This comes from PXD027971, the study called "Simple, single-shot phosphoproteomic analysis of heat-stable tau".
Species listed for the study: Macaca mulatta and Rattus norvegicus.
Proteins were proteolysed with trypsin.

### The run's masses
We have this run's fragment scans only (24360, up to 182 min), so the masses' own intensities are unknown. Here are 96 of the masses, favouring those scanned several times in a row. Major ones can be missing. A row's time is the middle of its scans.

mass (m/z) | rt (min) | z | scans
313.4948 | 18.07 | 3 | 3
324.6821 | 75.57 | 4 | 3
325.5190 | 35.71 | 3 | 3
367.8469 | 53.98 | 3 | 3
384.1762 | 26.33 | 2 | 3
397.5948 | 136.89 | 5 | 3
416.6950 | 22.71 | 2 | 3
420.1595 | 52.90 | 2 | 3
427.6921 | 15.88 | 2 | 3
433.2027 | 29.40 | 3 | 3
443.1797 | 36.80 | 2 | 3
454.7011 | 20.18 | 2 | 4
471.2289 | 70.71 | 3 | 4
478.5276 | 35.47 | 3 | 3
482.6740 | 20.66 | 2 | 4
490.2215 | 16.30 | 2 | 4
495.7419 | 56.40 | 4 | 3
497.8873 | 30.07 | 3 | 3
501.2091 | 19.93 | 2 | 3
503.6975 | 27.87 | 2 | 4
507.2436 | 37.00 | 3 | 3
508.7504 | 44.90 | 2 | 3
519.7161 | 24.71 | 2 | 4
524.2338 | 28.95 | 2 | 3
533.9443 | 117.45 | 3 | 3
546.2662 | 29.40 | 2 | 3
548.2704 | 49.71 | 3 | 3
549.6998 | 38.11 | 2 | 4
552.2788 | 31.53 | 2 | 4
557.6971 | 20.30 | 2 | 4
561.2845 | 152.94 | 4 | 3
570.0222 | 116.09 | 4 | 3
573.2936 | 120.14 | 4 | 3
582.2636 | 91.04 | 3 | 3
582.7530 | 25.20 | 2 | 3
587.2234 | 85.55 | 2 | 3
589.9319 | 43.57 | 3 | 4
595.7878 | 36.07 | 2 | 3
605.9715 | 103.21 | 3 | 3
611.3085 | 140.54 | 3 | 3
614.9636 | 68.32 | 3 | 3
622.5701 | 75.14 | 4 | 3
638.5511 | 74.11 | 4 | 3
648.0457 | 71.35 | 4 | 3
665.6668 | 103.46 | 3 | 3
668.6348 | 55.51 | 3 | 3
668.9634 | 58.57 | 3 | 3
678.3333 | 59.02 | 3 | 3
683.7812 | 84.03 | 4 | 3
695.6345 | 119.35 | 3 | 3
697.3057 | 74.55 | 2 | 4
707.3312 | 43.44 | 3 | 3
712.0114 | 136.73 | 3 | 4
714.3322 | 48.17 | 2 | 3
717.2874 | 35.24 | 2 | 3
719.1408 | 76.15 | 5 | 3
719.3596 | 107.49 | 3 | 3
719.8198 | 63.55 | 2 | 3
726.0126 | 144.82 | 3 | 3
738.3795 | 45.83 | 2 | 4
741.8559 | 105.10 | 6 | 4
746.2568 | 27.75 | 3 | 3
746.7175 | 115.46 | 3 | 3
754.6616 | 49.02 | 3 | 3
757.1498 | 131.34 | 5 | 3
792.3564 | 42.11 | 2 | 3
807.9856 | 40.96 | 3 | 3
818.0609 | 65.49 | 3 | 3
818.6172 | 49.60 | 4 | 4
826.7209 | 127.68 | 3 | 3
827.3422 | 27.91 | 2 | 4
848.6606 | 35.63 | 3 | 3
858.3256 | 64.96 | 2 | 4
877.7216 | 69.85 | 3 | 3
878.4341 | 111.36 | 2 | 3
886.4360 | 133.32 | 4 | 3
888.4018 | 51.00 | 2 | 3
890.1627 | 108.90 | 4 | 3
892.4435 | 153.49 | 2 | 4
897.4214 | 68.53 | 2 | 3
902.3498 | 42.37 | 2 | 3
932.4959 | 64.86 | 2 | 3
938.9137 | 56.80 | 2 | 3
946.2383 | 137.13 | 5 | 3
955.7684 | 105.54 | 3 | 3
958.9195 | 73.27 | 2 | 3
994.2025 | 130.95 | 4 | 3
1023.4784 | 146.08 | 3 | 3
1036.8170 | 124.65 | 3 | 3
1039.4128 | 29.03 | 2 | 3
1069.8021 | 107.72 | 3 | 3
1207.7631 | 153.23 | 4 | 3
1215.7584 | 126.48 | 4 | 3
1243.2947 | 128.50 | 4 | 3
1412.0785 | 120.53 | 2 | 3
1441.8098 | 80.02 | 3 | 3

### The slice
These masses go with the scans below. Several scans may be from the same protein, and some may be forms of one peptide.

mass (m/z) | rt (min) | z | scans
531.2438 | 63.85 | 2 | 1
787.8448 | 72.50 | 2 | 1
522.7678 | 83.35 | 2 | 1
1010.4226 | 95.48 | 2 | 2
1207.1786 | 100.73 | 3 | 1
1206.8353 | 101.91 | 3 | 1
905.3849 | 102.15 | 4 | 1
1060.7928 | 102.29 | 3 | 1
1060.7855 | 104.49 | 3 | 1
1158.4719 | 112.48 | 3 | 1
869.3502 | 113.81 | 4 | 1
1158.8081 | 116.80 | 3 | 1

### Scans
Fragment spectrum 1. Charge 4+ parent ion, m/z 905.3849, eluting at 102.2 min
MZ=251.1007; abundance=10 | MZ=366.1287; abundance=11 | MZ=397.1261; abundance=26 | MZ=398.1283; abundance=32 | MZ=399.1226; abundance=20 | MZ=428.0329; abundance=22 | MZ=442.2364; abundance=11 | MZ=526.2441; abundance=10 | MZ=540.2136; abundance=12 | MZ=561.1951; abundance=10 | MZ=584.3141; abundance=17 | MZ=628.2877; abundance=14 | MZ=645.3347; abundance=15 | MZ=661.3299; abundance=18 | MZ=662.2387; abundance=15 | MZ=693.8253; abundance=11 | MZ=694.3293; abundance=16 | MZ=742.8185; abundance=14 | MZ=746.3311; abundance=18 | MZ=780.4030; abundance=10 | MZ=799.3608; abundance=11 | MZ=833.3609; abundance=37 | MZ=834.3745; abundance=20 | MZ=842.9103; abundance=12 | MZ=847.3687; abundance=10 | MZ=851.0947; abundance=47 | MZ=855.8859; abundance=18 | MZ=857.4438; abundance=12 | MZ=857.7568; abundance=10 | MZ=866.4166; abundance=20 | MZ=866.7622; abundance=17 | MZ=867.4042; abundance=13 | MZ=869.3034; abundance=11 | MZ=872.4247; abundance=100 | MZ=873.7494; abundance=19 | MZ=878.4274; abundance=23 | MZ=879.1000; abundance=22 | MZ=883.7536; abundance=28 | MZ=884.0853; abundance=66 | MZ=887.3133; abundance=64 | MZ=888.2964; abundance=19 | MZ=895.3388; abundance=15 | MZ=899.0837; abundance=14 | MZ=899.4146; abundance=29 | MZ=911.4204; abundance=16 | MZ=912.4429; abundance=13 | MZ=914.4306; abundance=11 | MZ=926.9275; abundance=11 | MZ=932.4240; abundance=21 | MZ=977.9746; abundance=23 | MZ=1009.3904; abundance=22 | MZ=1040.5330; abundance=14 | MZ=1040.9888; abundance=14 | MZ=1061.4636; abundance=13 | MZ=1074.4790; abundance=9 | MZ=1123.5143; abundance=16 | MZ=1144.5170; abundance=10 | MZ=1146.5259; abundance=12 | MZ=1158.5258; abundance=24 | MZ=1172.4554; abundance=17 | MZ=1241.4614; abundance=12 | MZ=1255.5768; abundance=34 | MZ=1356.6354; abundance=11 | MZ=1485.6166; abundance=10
Best hit: TTRT[Phospho]PEEGGYSYDISEKTTS[Phospho]PPEVSGYSYEK
Reliability: unlikely, 25%
Alternatives: T[Phospho]TRTPEEGGYSYDISEKTTS[Phospho]PPEVSGYSYEK - unlikely, 10%; TT[Phospho]RTPEEGGYSYDISEKTTS[Phospho]PPEVSGYSYEK - unlikely, 10%; TTRT[Phospho]PEEGGYSYDIS[Phospho]EKTTSPPEVSGYSYEK - unlikely, 5%; none of these - possible, 50%
Ions assigned, assuming the first:
m/z 833.3609: y7
m/z 1255.5768: y11
m/z 1158.5258: y10
m/z 1009.3904: b9
m/z 932.4240: y8
m/z 746.3311: y6
m/z 1172.4554: b10
m/z 911.4204: b9-H3PO4
m/z 895.3388: b7
m/z 628.2877: y11++
m/z 1061.4636: y9
m/z 1241.4614: b11-H2O
m/z 540.2136: b4
m/z 442.2364: b4-H3PO4
m/z 366.1287: int SYD
m/z 914.4306: y8-H2O
m/z 526.2441: y4
m/z 1074.4790: b10-H3PO4

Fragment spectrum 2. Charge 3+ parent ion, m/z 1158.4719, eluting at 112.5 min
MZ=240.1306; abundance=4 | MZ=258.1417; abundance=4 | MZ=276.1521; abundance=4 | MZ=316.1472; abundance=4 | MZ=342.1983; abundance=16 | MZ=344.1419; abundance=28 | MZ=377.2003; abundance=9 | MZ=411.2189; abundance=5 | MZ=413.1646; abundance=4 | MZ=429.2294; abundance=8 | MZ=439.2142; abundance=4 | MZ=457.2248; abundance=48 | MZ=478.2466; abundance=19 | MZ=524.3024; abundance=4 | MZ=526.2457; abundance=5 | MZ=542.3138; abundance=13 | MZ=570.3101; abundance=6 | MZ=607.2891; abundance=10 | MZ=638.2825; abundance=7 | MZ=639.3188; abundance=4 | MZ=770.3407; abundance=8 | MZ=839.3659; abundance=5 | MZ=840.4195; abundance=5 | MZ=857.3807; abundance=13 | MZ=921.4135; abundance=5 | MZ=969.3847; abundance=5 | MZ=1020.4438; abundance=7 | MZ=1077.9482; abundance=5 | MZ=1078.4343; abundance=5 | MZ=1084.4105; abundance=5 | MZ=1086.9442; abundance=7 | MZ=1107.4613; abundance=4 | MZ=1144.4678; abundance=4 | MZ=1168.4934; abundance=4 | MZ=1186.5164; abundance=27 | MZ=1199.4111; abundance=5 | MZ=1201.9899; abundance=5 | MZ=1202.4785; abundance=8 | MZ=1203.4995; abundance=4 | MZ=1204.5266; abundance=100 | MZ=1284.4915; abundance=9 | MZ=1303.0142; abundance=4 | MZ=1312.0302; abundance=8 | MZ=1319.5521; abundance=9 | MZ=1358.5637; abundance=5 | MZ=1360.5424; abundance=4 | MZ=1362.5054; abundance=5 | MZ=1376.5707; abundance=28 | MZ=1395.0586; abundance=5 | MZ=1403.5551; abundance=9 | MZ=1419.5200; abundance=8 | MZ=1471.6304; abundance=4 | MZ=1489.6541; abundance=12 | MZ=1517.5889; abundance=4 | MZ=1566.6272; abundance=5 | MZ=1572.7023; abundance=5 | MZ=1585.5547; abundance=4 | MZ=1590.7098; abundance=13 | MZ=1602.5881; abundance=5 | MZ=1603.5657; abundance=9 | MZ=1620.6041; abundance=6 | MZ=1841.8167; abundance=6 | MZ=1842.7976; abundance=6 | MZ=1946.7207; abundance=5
Best hit: LLDDIS[Phospho]NGYDDSEDGGHTLGDPSYSYETTEK
Reliability: probable, 90%
Alternatives: LLDDISNGYDDS[Phospho]EDGGHTLGDPSYSYETTEK - unlikely, 10%
Ions assigned, assuming the first:
m/z 1204.5266: y10
m/z 457.2248: b4
m/z 1376.5707: y12
m/z 344.1419: int LDD
m/z 1186.5164: y10-H2O
m/z 478.2466: y4
m/z 342.1983: b3
m/z 1590.7098: y14
m/z 542.3138: a5
m/z 857.3807: y7
m/z 1489.6541: y13
m/z 607.2891: y5
m/z 1319.5521: y11
m/z 1403.5551: y26-H3PO4++
m/z 377.2003: y3
m/z 770.3407: y6
m/z 1312.0302: y24++
m/z 429.2294: a4
m/z 1020.4438: y8
m/z 1086.9442: y20++
m/z 1841.8167: y17
m/z 570.3101: b5
m/z 1358.5637: y12-H2O
m/z 1078.4343: y20-NH3++
m/z 1201.9899: y22++
m/z 1572.7023: y14-H2O
m/z 921.4135: y17++
m/z 839.3659: y7-H2O
m/z 1077.9482: y20-H2O++
m/z 1517.5889: y28-H3PO4++
m/z 276.1521: y2
m/z 1107.4613: y9
m/z 1144.4678: y21++
m/z 1203.4995: b11-H3PO4
m/z 1303.0142: y24-H2O++
m/z 1360.5424: y25-NH3++
m/z 439.2142: b4-H2O
m/z 258.1417: y2-H2O
m/z 639.3188: b6-H3PO4
m/z 1471.6304: y13-H2O

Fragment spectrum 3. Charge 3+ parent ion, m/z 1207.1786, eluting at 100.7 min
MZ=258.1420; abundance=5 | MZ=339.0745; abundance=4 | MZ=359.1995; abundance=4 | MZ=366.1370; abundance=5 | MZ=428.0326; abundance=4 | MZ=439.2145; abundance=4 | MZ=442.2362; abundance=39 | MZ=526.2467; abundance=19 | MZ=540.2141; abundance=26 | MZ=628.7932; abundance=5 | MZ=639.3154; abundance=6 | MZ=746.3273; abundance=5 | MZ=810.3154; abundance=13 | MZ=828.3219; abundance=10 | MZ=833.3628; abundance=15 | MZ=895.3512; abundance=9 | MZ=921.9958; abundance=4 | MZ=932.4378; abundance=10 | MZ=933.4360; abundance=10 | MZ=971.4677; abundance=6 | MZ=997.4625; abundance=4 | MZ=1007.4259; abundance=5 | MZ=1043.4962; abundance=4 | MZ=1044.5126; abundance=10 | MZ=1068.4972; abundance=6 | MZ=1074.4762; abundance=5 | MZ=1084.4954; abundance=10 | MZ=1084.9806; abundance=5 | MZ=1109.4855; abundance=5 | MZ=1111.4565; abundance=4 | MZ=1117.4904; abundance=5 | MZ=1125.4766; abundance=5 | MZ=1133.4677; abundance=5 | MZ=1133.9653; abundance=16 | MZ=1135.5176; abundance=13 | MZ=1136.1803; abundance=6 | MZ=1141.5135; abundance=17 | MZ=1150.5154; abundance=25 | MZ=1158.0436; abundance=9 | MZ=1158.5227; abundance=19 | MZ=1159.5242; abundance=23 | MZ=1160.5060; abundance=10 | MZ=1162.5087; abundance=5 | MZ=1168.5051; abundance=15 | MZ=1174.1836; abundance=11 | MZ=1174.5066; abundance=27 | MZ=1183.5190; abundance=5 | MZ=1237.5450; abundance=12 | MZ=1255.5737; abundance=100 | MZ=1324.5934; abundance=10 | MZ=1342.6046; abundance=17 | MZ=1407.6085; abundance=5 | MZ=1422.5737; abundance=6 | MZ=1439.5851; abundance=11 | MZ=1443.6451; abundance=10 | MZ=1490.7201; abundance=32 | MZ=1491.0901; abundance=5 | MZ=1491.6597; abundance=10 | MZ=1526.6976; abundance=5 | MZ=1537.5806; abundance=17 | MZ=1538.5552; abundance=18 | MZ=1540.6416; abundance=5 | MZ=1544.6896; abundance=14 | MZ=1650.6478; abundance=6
Best hit: TTRT[Phospho]PEEGGYSYDIS[Phospho]EKTTSPPEVSGYSYEK at M+1
Reliability: likely, 70%
Alternatives: TTRT[Phospho]PEEGGYSYDISEKTTS[Phospho]PPEVSGYSYEK at M+1 - unlikely, 10%; TT[Phospho]RTPEEGGYSYDIS[Phospho]EKTTSPPEVSGYSYEK at M+1 - unlikely, 5%; TTRT[Phospho]PEEGGYSYDISEKT[Phospho]TSPPEVSGYSYEK at M+1 - unlikely, 5%
Ions assigned, assuming the first:
m/z 1255.5737: y11
m/z 442.2362: b4-H3PO4
m/z 540.2141: b4
m/z 1159.5242: y10 isotope
m/z 1158.5227: y10
m/z 526.2467: y4
m/z 1342.6046: y12
m/z 1537.5806: b13
m/z 1141.5135: y10-NH3
m/z 1133.9653: b20-H3PO4++ isotope
m/z 833.3628: y7
m/z 1544.6896: y14
m/z 1237.5450: y11-H2O
m/z 1439.5851: b13-H3PO4
m/z 1174.1836: parent-H3PO4+++
m/z 1324.5934: b12-H3PO4
m/z 1443.6451: y13
m/z 933.4360: y8 isotope
m/z 932.4378: y8
m/z 895.3512: b7
m/z 1650.6478: b14
m/z 746.3273: y6
m/z 1133.4677: b20-H3PO4++
m/z 258.1420: y2-H2O
m/z 1526.6976: y14-H2O
m/z 1074.4762: b10-H3PO4
m/z 439.2145: y3
m/z 359.1995: b3

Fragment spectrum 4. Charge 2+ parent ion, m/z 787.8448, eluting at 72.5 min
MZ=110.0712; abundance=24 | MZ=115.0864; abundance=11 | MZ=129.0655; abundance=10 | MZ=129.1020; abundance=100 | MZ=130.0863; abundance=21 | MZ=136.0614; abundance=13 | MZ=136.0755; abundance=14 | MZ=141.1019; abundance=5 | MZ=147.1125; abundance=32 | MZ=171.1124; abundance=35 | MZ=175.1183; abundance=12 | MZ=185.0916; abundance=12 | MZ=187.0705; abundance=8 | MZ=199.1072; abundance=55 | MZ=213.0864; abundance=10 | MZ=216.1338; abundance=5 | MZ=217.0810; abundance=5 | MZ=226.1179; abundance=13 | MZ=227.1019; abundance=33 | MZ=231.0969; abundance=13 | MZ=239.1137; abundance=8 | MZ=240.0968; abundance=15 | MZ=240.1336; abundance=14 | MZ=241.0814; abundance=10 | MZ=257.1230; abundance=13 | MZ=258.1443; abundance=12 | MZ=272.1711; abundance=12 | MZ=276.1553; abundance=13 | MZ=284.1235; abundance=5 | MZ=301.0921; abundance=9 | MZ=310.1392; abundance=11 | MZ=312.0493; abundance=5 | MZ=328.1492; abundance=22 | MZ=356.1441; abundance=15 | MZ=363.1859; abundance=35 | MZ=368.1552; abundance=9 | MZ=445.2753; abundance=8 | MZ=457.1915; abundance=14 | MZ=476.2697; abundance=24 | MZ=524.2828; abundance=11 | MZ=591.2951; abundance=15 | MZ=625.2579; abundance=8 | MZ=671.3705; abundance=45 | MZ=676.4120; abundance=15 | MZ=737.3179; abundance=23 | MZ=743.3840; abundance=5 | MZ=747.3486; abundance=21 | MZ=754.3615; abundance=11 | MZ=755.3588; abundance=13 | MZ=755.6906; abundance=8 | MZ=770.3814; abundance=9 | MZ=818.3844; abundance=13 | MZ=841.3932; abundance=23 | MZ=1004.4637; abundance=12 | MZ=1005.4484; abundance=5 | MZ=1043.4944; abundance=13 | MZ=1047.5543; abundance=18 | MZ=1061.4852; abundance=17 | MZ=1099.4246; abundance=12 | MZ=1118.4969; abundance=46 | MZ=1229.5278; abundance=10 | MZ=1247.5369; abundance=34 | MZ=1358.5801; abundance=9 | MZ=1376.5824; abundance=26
Best hit: TPEEGGYSYDISEK
Reliability: confident, 99%
Ions assigned:
m/z 129.1020: y1-H2O
m/z 199.1072: b2
m/z 1118.4969: y10
m/z 363.1859: y3
m/z 171.1124: a2
m/z 1247.5369: y11
m/z 227.1019: int PE
m/z 147.1125: y1
m/z 1376.5824: y12
m/z 476.2697: y4
m/z 841.3932: y7
m/z 737.3179: y13++
m/z 328.1492: b3
m/z 130.0863: y1-NH3
m/z 1061.4852: y9
m/z 356.1441: int PEE
m/z 591.2951: y5
m/z 457.1915: b4
m/z 136.0755: imm Y
m/z 276.1553: y2
m/z 1004.4637: y8
m/z 258.1443: y2-H2O
m/z 1099.4246: b10
m/z 754.3615: y6
m/z 310.1392: b3-H2O
m/z 1229.5278: y11-H2O
m/z 1358.5801: y12-H2O
m/z 187.0705: int EG
m/z 217.0810: int SE

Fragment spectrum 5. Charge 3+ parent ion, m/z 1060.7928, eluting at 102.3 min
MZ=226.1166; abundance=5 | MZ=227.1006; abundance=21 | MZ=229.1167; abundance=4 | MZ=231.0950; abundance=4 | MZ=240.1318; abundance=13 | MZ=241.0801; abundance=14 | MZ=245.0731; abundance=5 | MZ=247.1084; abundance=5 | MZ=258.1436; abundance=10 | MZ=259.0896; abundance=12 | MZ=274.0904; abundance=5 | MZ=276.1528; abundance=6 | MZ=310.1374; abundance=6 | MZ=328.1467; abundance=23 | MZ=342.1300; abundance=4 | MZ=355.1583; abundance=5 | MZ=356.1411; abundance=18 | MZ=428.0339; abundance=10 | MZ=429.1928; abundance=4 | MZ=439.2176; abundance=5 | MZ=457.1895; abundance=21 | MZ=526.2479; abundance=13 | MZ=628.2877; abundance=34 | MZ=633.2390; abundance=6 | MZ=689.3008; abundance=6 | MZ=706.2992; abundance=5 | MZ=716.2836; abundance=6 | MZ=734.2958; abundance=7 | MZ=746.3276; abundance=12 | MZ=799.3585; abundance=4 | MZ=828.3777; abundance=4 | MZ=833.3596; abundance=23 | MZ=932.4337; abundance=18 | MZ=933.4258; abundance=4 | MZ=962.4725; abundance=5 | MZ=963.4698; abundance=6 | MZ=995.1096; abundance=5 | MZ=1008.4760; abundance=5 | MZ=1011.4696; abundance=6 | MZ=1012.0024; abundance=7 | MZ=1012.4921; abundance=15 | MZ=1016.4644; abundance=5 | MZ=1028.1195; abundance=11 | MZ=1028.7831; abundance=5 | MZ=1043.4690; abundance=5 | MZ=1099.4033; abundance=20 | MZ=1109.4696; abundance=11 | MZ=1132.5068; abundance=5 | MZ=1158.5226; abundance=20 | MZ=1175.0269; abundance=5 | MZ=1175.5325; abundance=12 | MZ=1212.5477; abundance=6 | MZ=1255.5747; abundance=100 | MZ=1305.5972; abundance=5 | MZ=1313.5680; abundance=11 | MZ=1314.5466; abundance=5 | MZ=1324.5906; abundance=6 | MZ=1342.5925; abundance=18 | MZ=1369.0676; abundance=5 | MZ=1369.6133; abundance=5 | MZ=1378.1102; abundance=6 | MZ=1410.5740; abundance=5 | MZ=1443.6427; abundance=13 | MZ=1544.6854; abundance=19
Relative to scan 4, this peptide measures about 1605.68 Da heavier. Shared peaks include that scan's b3, b4, b10 and y2.
Best hit: TPEEGGYSYDIS[Phospho]EKTTSPPEVSGYSYEK
Reliability: likely, 70%
Alternatives: TPEEGGYS[Phospho]YDISEKTTSPPEVSGYSYEK - unlikely, 20%
Ions assigned, assuming the first:
m/z 1255.5747: y11
m/z 628.2877: y11++
m/z 833.3596: y7
m/z 328.1467: b3
m/z 457.1895: b4
m/z 227.1006: int PE
m/z 1158.5226: y10
m/z 1099.4033: b10
m/z 1544.6854: y14
m/z 1342.5925: y12
m/z 356.1411: int PEE
m/z 932.4337: y8
m/z 241.0801: int EE-H2O
m/z 526.2479: y4
m/z 1443.6427: y13
m/z 746.3276: y6
m/z 1175.5325: y21-H3PO4++ isotope
m/z 259.0896: int EE
m/z 1028.1195: parent-H3PO4+++
m/z 1313.5680: y24-H3PO4++
m/z 258.1436: y2-H2O
m/z 734.2958: b7
m/z 310.1374: b3-H2O
m/z 276.1528: y2
m/z 1378.1102: y25-H3PO4++
m/z 1324.5906: y12-H2O
m/z 716.2836: b7-H2O
m/z 689.3008: y5
m/z 1175.0269: y21-H3PO4++
m/z 1410.5740: b13-H3PO4
m/z 706.2992: a7
m/z 439.2176: y3
m/z 1043.4690: y9-H2O
m/z 429.1928: a4
m/z 231.0950: int EE-CO
m/z 229.1167: int DI
m/z 828.3777: y15-NH3++

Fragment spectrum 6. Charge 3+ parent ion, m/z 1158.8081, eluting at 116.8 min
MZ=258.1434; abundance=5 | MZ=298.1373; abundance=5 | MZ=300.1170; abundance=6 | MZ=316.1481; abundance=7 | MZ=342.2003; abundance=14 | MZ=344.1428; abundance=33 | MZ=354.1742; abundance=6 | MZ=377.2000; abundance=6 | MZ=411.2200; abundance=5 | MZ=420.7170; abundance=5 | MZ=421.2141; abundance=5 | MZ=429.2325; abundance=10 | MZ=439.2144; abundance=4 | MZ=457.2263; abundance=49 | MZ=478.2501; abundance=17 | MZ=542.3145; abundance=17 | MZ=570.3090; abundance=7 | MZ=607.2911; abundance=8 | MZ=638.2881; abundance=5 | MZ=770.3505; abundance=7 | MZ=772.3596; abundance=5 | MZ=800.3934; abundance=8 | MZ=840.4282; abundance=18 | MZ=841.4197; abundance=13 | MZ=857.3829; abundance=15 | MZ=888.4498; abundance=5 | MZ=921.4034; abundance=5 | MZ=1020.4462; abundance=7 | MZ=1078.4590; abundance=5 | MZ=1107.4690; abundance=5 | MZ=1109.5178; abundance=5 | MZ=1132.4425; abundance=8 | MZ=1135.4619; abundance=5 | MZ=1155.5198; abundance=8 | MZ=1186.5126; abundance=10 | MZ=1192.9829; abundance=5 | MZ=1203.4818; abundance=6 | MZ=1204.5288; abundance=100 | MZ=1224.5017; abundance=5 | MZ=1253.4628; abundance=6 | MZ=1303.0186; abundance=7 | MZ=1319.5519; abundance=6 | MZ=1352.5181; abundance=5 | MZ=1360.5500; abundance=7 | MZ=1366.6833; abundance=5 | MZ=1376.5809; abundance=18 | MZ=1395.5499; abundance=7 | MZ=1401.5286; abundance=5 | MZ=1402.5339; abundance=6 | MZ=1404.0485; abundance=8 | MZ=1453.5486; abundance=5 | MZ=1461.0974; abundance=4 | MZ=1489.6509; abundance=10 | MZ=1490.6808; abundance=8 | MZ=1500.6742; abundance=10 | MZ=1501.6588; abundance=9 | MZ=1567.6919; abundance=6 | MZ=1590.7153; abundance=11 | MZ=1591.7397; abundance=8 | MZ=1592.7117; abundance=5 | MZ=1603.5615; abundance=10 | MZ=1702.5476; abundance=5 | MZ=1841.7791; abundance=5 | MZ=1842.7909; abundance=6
Best hit: LLDDISNGYDDS[Phospho]EDGGHTLGDPSYSYETTEK at M+1
Reliability: confident, 98%
Ions assigned:
m/z 1204.5288: y10
m/z 457.2263: b4
m/z 344.1428: int LDD
m/z 1376.5809: y12
m/z 478.2501: y4
m/z 542.3145: a5
m/z 857.3829: y7
m/z 342.2003: b3
m/z 1590.7153: y14
m/z 1489.6509: y13
m/z 1186.5126: y10-H2O
m/z 429.2325: a4
m/z 607.2911: y5
m/z 770.3505: y6
m/z 1303.0186: y24-H3PO4++
m/z 570.3090: b5
m/z 316.1481: int DIS
m/z 1020.4462: y8
m/z 1842.7909: y17 isotope
m/z 377.2000: y3
m/z 1319.5519: y11
m/z 300.1170: int DPS
m/z 921.4034: y17++
m/z 1192.9829: y22-H3PO4++
m/z 1352.5181: b25++
m/z 1135.4619: y21-H3PO4++
m/z 1841.7791: y17
m/z 258.1434: y2-H2O
m/z 1107.4690: y9
m/z 298.1373: int DIS-H2O
m/z 439.2144: b4-H2O

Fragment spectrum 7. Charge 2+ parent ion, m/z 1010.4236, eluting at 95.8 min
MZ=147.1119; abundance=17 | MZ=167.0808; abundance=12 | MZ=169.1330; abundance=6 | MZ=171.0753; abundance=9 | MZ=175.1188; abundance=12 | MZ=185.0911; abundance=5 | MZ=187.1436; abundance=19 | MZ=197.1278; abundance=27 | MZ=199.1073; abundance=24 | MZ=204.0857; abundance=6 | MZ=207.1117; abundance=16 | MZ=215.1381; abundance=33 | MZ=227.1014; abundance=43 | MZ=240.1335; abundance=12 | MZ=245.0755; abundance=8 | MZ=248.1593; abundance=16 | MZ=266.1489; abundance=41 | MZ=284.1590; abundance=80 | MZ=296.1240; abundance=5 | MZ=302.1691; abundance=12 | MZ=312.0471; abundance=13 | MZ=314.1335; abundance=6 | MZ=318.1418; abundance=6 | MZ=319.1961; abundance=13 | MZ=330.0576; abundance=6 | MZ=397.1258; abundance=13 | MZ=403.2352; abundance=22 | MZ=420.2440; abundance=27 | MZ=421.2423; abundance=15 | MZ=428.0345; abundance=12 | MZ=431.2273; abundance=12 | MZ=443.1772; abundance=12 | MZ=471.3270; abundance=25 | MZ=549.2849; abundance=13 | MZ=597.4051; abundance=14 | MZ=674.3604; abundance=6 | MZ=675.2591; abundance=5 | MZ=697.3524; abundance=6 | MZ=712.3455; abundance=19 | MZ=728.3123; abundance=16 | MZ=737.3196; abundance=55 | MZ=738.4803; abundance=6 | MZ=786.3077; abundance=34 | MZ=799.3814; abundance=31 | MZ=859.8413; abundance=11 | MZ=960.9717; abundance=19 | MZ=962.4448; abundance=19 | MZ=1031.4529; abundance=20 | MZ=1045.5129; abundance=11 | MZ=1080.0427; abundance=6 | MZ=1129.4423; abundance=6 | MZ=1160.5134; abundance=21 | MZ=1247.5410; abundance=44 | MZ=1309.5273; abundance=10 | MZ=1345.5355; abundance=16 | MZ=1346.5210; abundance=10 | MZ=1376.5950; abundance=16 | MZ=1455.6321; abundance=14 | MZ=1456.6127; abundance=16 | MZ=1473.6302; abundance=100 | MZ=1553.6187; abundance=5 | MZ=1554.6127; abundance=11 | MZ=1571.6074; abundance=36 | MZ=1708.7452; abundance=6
Best hit: ITSFPESES[Phospho]YSYETATK
Reliability: confident, 99%
Ions assigned:
m/z 1473.6302: y13-H3PO4
m/z 284.1590: b3-H2O
m/z 737.3196: y13-H3PO4++
m/z 1247.5410: y11-H3PO4
m/z 227.1014: int PE
m/z 1571.6074: y13
m/z 786.3077: y13++
m/z 215.1381: b2
m/z 799.3814: y7
m/z 197.1278: b2-H2O
m/z 420.2440: y4
m/z 199.1073: int PE-CO
m/z 1160.5134: y10-H3PO4
m/z 712.3455: y6
m/z 962.4448: y8
m/z 187.1436: a2
m/z 147.1119: y1
m/z 248.1593: y2
m/z 319.1961: y3
m/z 549.2849: y5
m/z 443.1772: int PESE
m/z 302.1691: b3
m/z 431.2273: b4-H2O
m/z 859.8413: y14++
m/z 314.1335: int PES
m/z 1129.4423: y9
m/z 296.1240: int PES-H2O

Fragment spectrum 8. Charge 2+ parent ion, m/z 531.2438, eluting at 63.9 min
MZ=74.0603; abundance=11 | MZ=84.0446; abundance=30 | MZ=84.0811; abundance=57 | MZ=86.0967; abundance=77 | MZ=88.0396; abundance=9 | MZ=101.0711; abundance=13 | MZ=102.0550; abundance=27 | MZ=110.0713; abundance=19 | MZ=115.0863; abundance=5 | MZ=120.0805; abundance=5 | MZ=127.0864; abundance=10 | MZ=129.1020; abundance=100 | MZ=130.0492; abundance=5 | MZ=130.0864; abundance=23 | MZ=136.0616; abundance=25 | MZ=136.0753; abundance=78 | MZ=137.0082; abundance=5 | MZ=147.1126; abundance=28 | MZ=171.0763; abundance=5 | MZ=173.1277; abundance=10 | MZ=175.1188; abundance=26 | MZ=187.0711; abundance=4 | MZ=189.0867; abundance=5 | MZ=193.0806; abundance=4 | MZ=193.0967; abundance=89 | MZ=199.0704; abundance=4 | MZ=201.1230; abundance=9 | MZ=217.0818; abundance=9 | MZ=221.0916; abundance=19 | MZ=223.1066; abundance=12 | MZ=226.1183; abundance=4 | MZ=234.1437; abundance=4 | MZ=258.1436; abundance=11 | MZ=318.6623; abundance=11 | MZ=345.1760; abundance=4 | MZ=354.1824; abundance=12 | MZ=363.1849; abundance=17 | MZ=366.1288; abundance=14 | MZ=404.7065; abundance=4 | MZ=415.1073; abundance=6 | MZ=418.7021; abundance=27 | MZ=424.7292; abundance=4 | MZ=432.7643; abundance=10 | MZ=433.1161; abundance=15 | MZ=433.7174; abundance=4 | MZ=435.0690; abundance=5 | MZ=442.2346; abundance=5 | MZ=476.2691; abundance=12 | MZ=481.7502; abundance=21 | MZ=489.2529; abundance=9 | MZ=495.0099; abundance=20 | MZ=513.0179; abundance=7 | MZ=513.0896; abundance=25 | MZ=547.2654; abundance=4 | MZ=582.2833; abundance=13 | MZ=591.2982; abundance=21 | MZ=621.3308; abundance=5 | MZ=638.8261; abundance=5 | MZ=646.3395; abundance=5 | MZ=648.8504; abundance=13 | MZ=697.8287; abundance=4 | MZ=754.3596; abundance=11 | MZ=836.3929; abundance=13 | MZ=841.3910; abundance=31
Compared with scan 4, this peptide measures about 513.20 Da lighter. Shared peaks include that scan's y1, y3, y4, y5, y6 and y7.
Best hit: GYSYDISEK
Reliability: confident, 99%
Ions assigned:
m/z 129.1020: y1-H2O
m/z 193.0967: a2
m/z 136.0753: imm Y
m/z 86.0967: imm L/I
m/z 84.0811: imm K-NH3
m/z 841.3910: y7
m/z 84.0446: imm E-H2O
m/z 147.1126: y1
m/z 102.0550: imm E
m/z 130.0864: y1-NH3
m/z 591.2982: y5
m/z 221.0916: b2
m/z 363.1849: y3
m/z 366.1288: int SYD
m/z 476.2691: y4
m/z 754.3596: y6
m/z 258.1436: y2-H2O
m/z 88.0396: imm D
m/z 345.1760: y3-H2O

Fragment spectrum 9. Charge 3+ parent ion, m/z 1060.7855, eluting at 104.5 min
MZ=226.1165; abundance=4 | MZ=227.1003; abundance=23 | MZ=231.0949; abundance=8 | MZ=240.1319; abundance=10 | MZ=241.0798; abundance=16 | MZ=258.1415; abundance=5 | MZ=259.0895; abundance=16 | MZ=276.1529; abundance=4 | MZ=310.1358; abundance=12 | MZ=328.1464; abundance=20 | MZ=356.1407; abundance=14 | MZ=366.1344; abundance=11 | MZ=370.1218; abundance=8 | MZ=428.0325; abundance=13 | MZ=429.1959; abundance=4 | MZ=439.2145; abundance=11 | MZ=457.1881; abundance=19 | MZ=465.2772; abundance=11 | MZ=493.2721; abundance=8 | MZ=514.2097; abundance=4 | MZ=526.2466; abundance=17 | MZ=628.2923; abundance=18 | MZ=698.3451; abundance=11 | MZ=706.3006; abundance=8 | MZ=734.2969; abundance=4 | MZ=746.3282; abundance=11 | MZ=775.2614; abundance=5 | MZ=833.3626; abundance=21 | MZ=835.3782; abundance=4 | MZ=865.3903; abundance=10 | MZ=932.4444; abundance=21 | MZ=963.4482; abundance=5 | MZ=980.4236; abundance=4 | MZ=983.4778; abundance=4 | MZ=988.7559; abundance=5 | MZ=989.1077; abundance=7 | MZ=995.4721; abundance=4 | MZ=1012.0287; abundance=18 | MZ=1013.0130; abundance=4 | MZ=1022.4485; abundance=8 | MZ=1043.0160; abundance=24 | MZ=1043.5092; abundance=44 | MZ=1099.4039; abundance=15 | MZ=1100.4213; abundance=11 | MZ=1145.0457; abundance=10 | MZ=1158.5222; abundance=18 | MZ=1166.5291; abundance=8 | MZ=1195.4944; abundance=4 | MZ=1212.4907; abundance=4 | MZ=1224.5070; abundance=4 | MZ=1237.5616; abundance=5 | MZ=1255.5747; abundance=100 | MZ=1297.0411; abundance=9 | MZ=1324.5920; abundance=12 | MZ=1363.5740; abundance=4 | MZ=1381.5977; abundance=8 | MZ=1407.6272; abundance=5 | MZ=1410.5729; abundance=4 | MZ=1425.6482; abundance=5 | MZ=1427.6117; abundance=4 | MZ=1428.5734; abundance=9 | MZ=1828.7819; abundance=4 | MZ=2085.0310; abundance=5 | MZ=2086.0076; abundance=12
Against scan 4, this peptide measures about 1605.66 Da heavier. The peaks in common include scan 4's b3, b4, b10 and y2.
Best hit: TPEEGGYSYDISEKTTS[Phospho]PPEVSGYSYEK
Reliability: probable, 95%
Ions assigned:
m/z 1255.5747: y11
m/z 227.1003: int PE
m/z 833.3626: y7
m/z 328.1464: b3
m/z 457.1881: b4
m/z 1158.5222: y10
m/z 628.2923: y11++
m/z 526.2466: y4
m/z 241.0798: int EE-H2O
m/z 259.0895: int EE
m/z 1099.4039: b10
m/z 356.1407: int PEE
m/z 1324.5920: y12-H3PO4
m/z 310.1358: b3-H2O
m/z 439.2145: y3
m/z 746.3282: y6
m/z 1297.0411: y22-NH3++
m/z 1428.5734: b13
m/z 706.3006: a7
m/z 231.0949: int EE-CO
m/z 258.1415: y2-H2O
m/z 1425.6482: y13-H3PO4
m/z 1237.5616: y11-H2O
m/z 734.2969: b7
m/z 1410.5729: b13-H2O
m/z 429.1959: a4
m/z 514.2097: b5
m/z 276.1529: y2
m/z 1212.4907: b11

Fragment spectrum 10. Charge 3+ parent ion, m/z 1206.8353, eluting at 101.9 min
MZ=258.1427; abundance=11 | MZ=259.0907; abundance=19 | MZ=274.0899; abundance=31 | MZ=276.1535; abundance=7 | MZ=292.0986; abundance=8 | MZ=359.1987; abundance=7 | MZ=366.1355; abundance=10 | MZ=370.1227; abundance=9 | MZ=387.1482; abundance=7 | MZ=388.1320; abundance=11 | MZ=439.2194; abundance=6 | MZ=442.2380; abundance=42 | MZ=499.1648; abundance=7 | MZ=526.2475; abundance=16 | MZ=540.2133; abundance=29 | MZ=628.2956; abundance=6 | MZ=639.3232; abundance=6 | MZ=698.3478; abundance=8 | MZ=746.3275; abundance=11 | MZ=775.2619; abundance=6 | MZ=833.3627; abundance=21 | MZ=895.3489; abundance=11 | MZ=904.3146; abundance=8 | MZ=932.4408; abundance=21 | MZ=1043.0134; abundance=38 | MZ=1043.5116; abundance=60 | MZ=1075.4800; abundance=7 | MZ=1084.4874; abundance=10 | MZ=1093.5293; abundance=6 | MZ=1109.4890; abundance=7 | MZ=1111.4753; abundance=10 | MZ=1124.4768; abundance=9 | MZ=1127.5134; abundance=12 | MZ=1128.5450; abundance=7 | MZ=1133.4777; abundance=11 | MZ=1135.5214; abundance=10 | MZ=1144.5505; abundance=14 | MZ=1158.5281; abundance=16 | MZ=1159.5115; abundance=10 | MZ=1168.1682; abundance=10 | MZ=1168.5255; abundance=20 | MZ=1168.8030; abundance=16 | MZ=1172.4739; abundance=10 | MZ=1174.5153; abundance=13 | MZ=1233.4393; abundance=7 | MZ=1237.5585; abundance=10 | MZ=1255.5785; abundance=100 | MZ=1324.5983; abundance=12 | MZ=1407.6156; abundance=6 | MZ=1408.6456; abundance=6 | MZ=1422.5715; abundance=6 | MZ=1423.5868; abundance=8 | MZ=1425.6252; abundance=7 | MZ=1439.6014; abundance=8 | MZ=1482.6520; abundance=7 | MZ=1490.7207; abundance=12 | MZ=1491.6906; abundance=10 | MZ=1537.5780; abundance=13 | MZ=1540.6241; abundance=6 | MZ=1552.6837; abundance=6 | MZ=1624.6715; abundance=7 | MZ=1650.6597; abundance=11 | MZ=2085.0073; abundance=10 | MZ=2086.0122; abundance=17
Compared with scan 9, the neutral mass is about 438.15 Da heavier. Shared peaks include that scan's y2, y3, y4, y6, y7, y10, y11 and y11++. Shifted by that mass: scan 9's b4 to 895.3489 (b7 here), b10 to 1537.5780 (b13 here), b11 to 1650.6597 (b14 here).
Best hit: TTRT[Phospho]PEEGGYSYDISEKTTS[Phospho]PPEVSGYSYEK
Reliability: likely, 80%
Alternatives: none of these - unlikely, 20%
Ions assigned:
m/z 1255.5785: y11
m/z 442.2380: b4-H3PO4
m/z 540.2133: b4
m/z 932.4408: y8
m/z 833.3627: y7
m/z 259.0907: int EE
m/z 526.2475: y4
m/z 1158.5281: y10
m/z 1537.5780: b13
m/z 1324.5983: b12-H3PO4
m/z 1133.4777: b20-H3PO4++
m/z 258.1427: y2-H2O
m/z 895.3489: b7
m/z 746.3275: y6
m/z 1650.6597: b14
m/z 1237.5585: y11-H2O
m/z 1172.4739: b10
m/z 1439.6014: b13-H3PO4
m/z 1423.5868: b12 isotope
m/z 1624.6715: y14
m/z 359.1987: b3
m/z 1425.6252: y13-H3PO4
m/z 276.1535: y2
m/z 1422.5715: b12
m/z 1552.6837: b14-H3PO4
m/z 628.2956: y11++
m/z 439.2194: y3

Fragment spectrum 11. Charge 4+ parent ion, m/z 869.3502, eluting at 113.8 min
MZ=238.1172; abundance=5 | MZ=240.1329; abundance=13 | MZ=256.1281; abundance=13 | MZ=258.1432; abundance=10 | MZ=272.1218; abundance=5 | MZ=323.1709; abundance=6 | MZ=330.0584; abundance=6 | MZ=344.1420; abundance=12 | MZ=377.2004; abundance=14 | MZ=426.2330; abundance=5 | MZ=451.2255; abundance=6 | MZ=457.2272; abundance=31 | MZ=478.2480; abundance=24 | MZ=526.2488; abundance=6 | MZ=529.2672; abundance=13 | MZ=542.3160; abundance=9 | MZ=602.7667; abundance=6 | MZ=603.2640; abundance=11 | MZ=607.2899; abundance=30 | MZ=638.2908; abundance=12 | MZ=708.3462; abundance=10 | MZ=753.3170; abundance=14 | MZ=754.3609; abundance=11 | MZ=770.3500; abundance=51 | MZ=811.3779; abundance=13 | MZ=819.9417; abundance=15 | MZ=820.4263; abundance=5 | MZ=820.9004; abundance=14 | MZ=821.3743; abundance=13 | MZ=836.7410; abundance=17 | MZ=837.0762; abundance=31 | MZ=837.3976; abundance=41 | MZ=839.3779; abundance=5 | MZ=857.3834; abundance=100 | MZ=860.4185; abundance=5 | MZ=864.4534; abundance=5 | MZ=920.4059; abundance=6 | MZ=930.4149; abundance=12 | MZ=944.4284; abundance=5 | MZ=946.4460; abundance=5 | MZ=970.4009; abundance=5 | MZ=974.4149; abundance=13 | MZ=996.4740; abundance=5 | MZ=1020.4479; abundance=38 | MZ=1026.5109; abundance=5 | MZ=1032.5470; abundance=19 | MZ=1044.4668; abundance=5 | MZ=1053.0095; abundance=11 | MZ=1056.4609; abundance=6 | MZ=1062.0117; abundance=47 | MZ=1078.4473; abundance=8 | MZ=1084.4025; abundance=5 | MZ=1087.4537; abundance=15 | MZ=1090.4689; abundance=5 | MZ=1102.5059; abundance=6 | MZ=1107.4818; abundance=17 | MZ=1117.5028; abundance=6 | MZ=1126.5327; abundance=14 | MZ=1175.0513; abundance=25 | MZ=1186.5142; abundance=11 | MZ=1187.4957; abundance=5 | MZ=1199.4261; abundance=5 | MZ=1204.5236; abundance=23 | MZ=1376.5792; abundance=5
Best hit: LLDDISNGYDDS[Phospho]EDGGHTLGDPSYSYETTEK at M+1
Reliability: unlikely, 35%
Alternatives: LLDDISN[Deamidated]GY[Phospho]DDSEDGGHTLGDPSYSYETTEK - unlikely, 30%; LLDDISNGYDDSEDGGHT[Phospho]LGDPSYSYETTEK at M+1 - unlikely, 20%; none of these - unlikely, 15%
Ions assigned, assuming the first:
m/z 857.3834: y7
m/z 770.3500: y6
m/z 1020.4479: y8
m/z 457.2272: b4
m/z 607.2899: y5
m/z 478.2480: y4
m/z 1204.5236: y10
m/z 1107.4818: y9
m/z 377.2004: y3
m/z 811.3779: b8-NH3
m/z 344.1420: int LDD
m/z 754.3609: b7-NH3
m/z 1186.5142: y10-H2O
m/z 603.2640: y10++ isotope
m/z 258.1432: y2-H2O
m/z 602.7667: y10++
m/z 839.3779: y7-H2O
m/z 1187.4957: y10-NH3
m/z 970.4009: y18-NH3++
m/z 1376.5792: y12

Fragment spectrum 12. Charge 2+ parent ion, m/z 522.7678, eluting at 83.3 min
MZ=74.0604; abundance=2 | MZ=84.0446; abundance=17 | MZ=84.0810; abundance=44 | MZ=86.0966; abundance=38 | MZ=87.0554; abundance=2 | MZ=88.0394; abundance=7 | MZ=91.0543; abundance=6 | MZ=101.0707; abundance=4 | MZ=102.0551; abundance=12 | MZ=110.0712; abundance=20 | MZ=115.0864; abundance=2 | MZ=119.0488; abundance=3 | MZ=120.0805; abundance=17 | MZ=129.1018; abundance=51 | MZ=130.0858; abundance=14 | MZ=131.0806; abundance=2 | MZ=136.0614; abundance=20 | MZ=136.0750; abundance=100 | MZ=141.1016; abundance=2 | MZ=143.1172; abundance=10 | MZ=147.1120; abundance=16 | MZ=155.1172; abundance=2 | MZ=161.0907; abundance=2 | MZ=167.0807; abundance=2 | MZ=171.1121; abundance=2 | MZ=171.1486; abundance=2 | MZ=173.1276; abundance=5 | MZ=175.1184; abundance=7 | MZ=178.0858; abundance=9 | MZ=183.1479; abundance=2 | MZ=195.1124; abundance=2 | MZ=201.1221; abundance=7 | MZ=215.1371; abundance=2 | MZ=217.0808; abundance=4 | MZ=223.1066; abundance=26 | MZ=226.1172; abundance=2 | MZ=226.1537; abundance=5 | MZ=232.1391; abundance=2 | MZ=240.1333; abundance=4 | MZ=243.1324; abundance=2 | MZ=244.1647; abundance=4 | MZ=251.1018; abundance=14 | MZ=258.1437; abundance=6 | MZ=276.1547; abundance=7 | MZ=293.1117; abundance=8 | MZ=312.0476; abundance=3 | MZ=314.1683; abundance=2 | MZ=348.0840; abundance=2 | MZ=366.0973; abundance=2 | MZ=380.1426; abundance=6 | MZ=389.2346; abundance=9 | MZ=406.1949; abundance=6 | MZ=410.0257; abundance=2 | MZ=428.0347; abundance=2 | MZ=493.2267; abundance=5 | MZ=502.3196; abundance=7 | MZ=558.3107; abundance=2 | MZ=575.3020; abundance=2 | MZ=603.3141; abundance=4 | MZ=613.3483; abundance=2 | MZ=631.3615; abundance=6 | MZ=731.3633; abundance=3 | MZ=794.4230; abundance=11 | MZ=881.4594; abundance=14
Best hit: YSYEIIEK
Reliability: confident, 99%
Ions assigned:
m/z 136.0750: imm Y
m/z 129.1018: y1-H2O
m/z 84.0810: imm K-NH3
m/z 86.0966: imm L/I
m/z 223.1066: a2
m/z 84.0446: imm E-H2O
m/z 147.1120: y1
m/z 251.1018: b2
m/z 130.0858: y1-NH3
m/z 881.4594: y7
m/z 102.0551: imm E
m/z 794.4230: y6
m/z 389.2346: y3
m/z 293.1117: int YE
m/z 276.1547: y2
m/z 502.3196: y4
m/z 380.1426: int SYE
m/z 406.1949: int YEI
m/z 258.1437: y2-H2O
m/z 631.3615: y5
m/z 493.2267: int SYEI
m/z 243.1324: int EI
m/z 215.1371: int EI-CO
m/z 613.3483: y5-H2O

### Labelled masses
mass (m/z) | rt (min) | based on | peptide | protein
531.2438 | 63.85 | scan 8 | GYSYDISEK | Microtubule-associated protein 1B (G7MU92)
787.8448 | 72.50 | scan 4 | TPEEGGYSYDISEK | Microtubule-associated protein 1B (G7MU92)
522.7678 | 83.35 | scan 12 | YSYEIIEK | Microtubule-associated protein 1B (G7MU92)
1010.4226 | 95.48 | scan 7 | ITSFPESES[Phospho]YSYETATK | Microtubule-associated protein 1B (G7MU92)
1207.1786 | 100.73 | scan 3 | TTRT[Phospho]PEEGGYSYDIS[Phospho]EKTTSPPEVSGYSYEK at M+1 (site uncertain) | Microtubule-associated protein 1B (G7MU92)
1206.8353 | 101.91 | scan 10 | TTRT[Phospho]PEEGGYSYDISEKTTS[Phospho]PPEVSGYSYEK (uncertain) | Microtubule-associated protein 1B (G7MU92), if the peptide is right
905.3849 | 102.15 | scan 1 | TTRT[Phospho]PEEGGYSYDISEKTTS[Phospho]PPEVSGYSYEK (only a guess) | Microtubule-associated protein 1B (G7MU92), if the peptide is right
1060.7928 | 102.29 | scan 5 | TPEEGGYSYDIS[Phospho]EKTTSPPEVSGYSYEK (site uncertain) | Microtubule-associated protein 1B (G7MU92)
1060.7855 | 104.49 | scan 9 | TPEEGGYSYDISEKTTS[Phospho]PPEVSGYSYEK | Microtubule-associated protein 1B (G7MU92)
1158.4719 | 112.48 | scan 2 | LLDDIS[Phospho]NGYDDSEDGGHTLGDPSYSYETTEK (site uncertain) | Microtubule-associated protein 1B (G7MU92)
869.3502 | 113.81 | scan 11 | LLDDISNGYDDS[Phospho]EDGGHTLGDPSYSYETTEK at M+1 (modification uncertain) | Microtubule-associated protein 1B (G7MU92)
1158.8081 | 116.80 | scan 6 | LLDDISNGYDDS[Phospho]EDGGHTLGDPSYSYETTEK at M+1 | Microtubule-associated protein 1B (G7MU92)

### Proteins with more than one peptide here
- Scans 2, 3, 4, 5, 6, 7, 8, 9, 11 and 12: 7 peptides of Microtubule-associated protein 1B (EGK_16567, G7MU92). These scans cover residues 1938-1976 and 1983-2030 of its 2468 residues. Scans 1 and 10 may belong here too.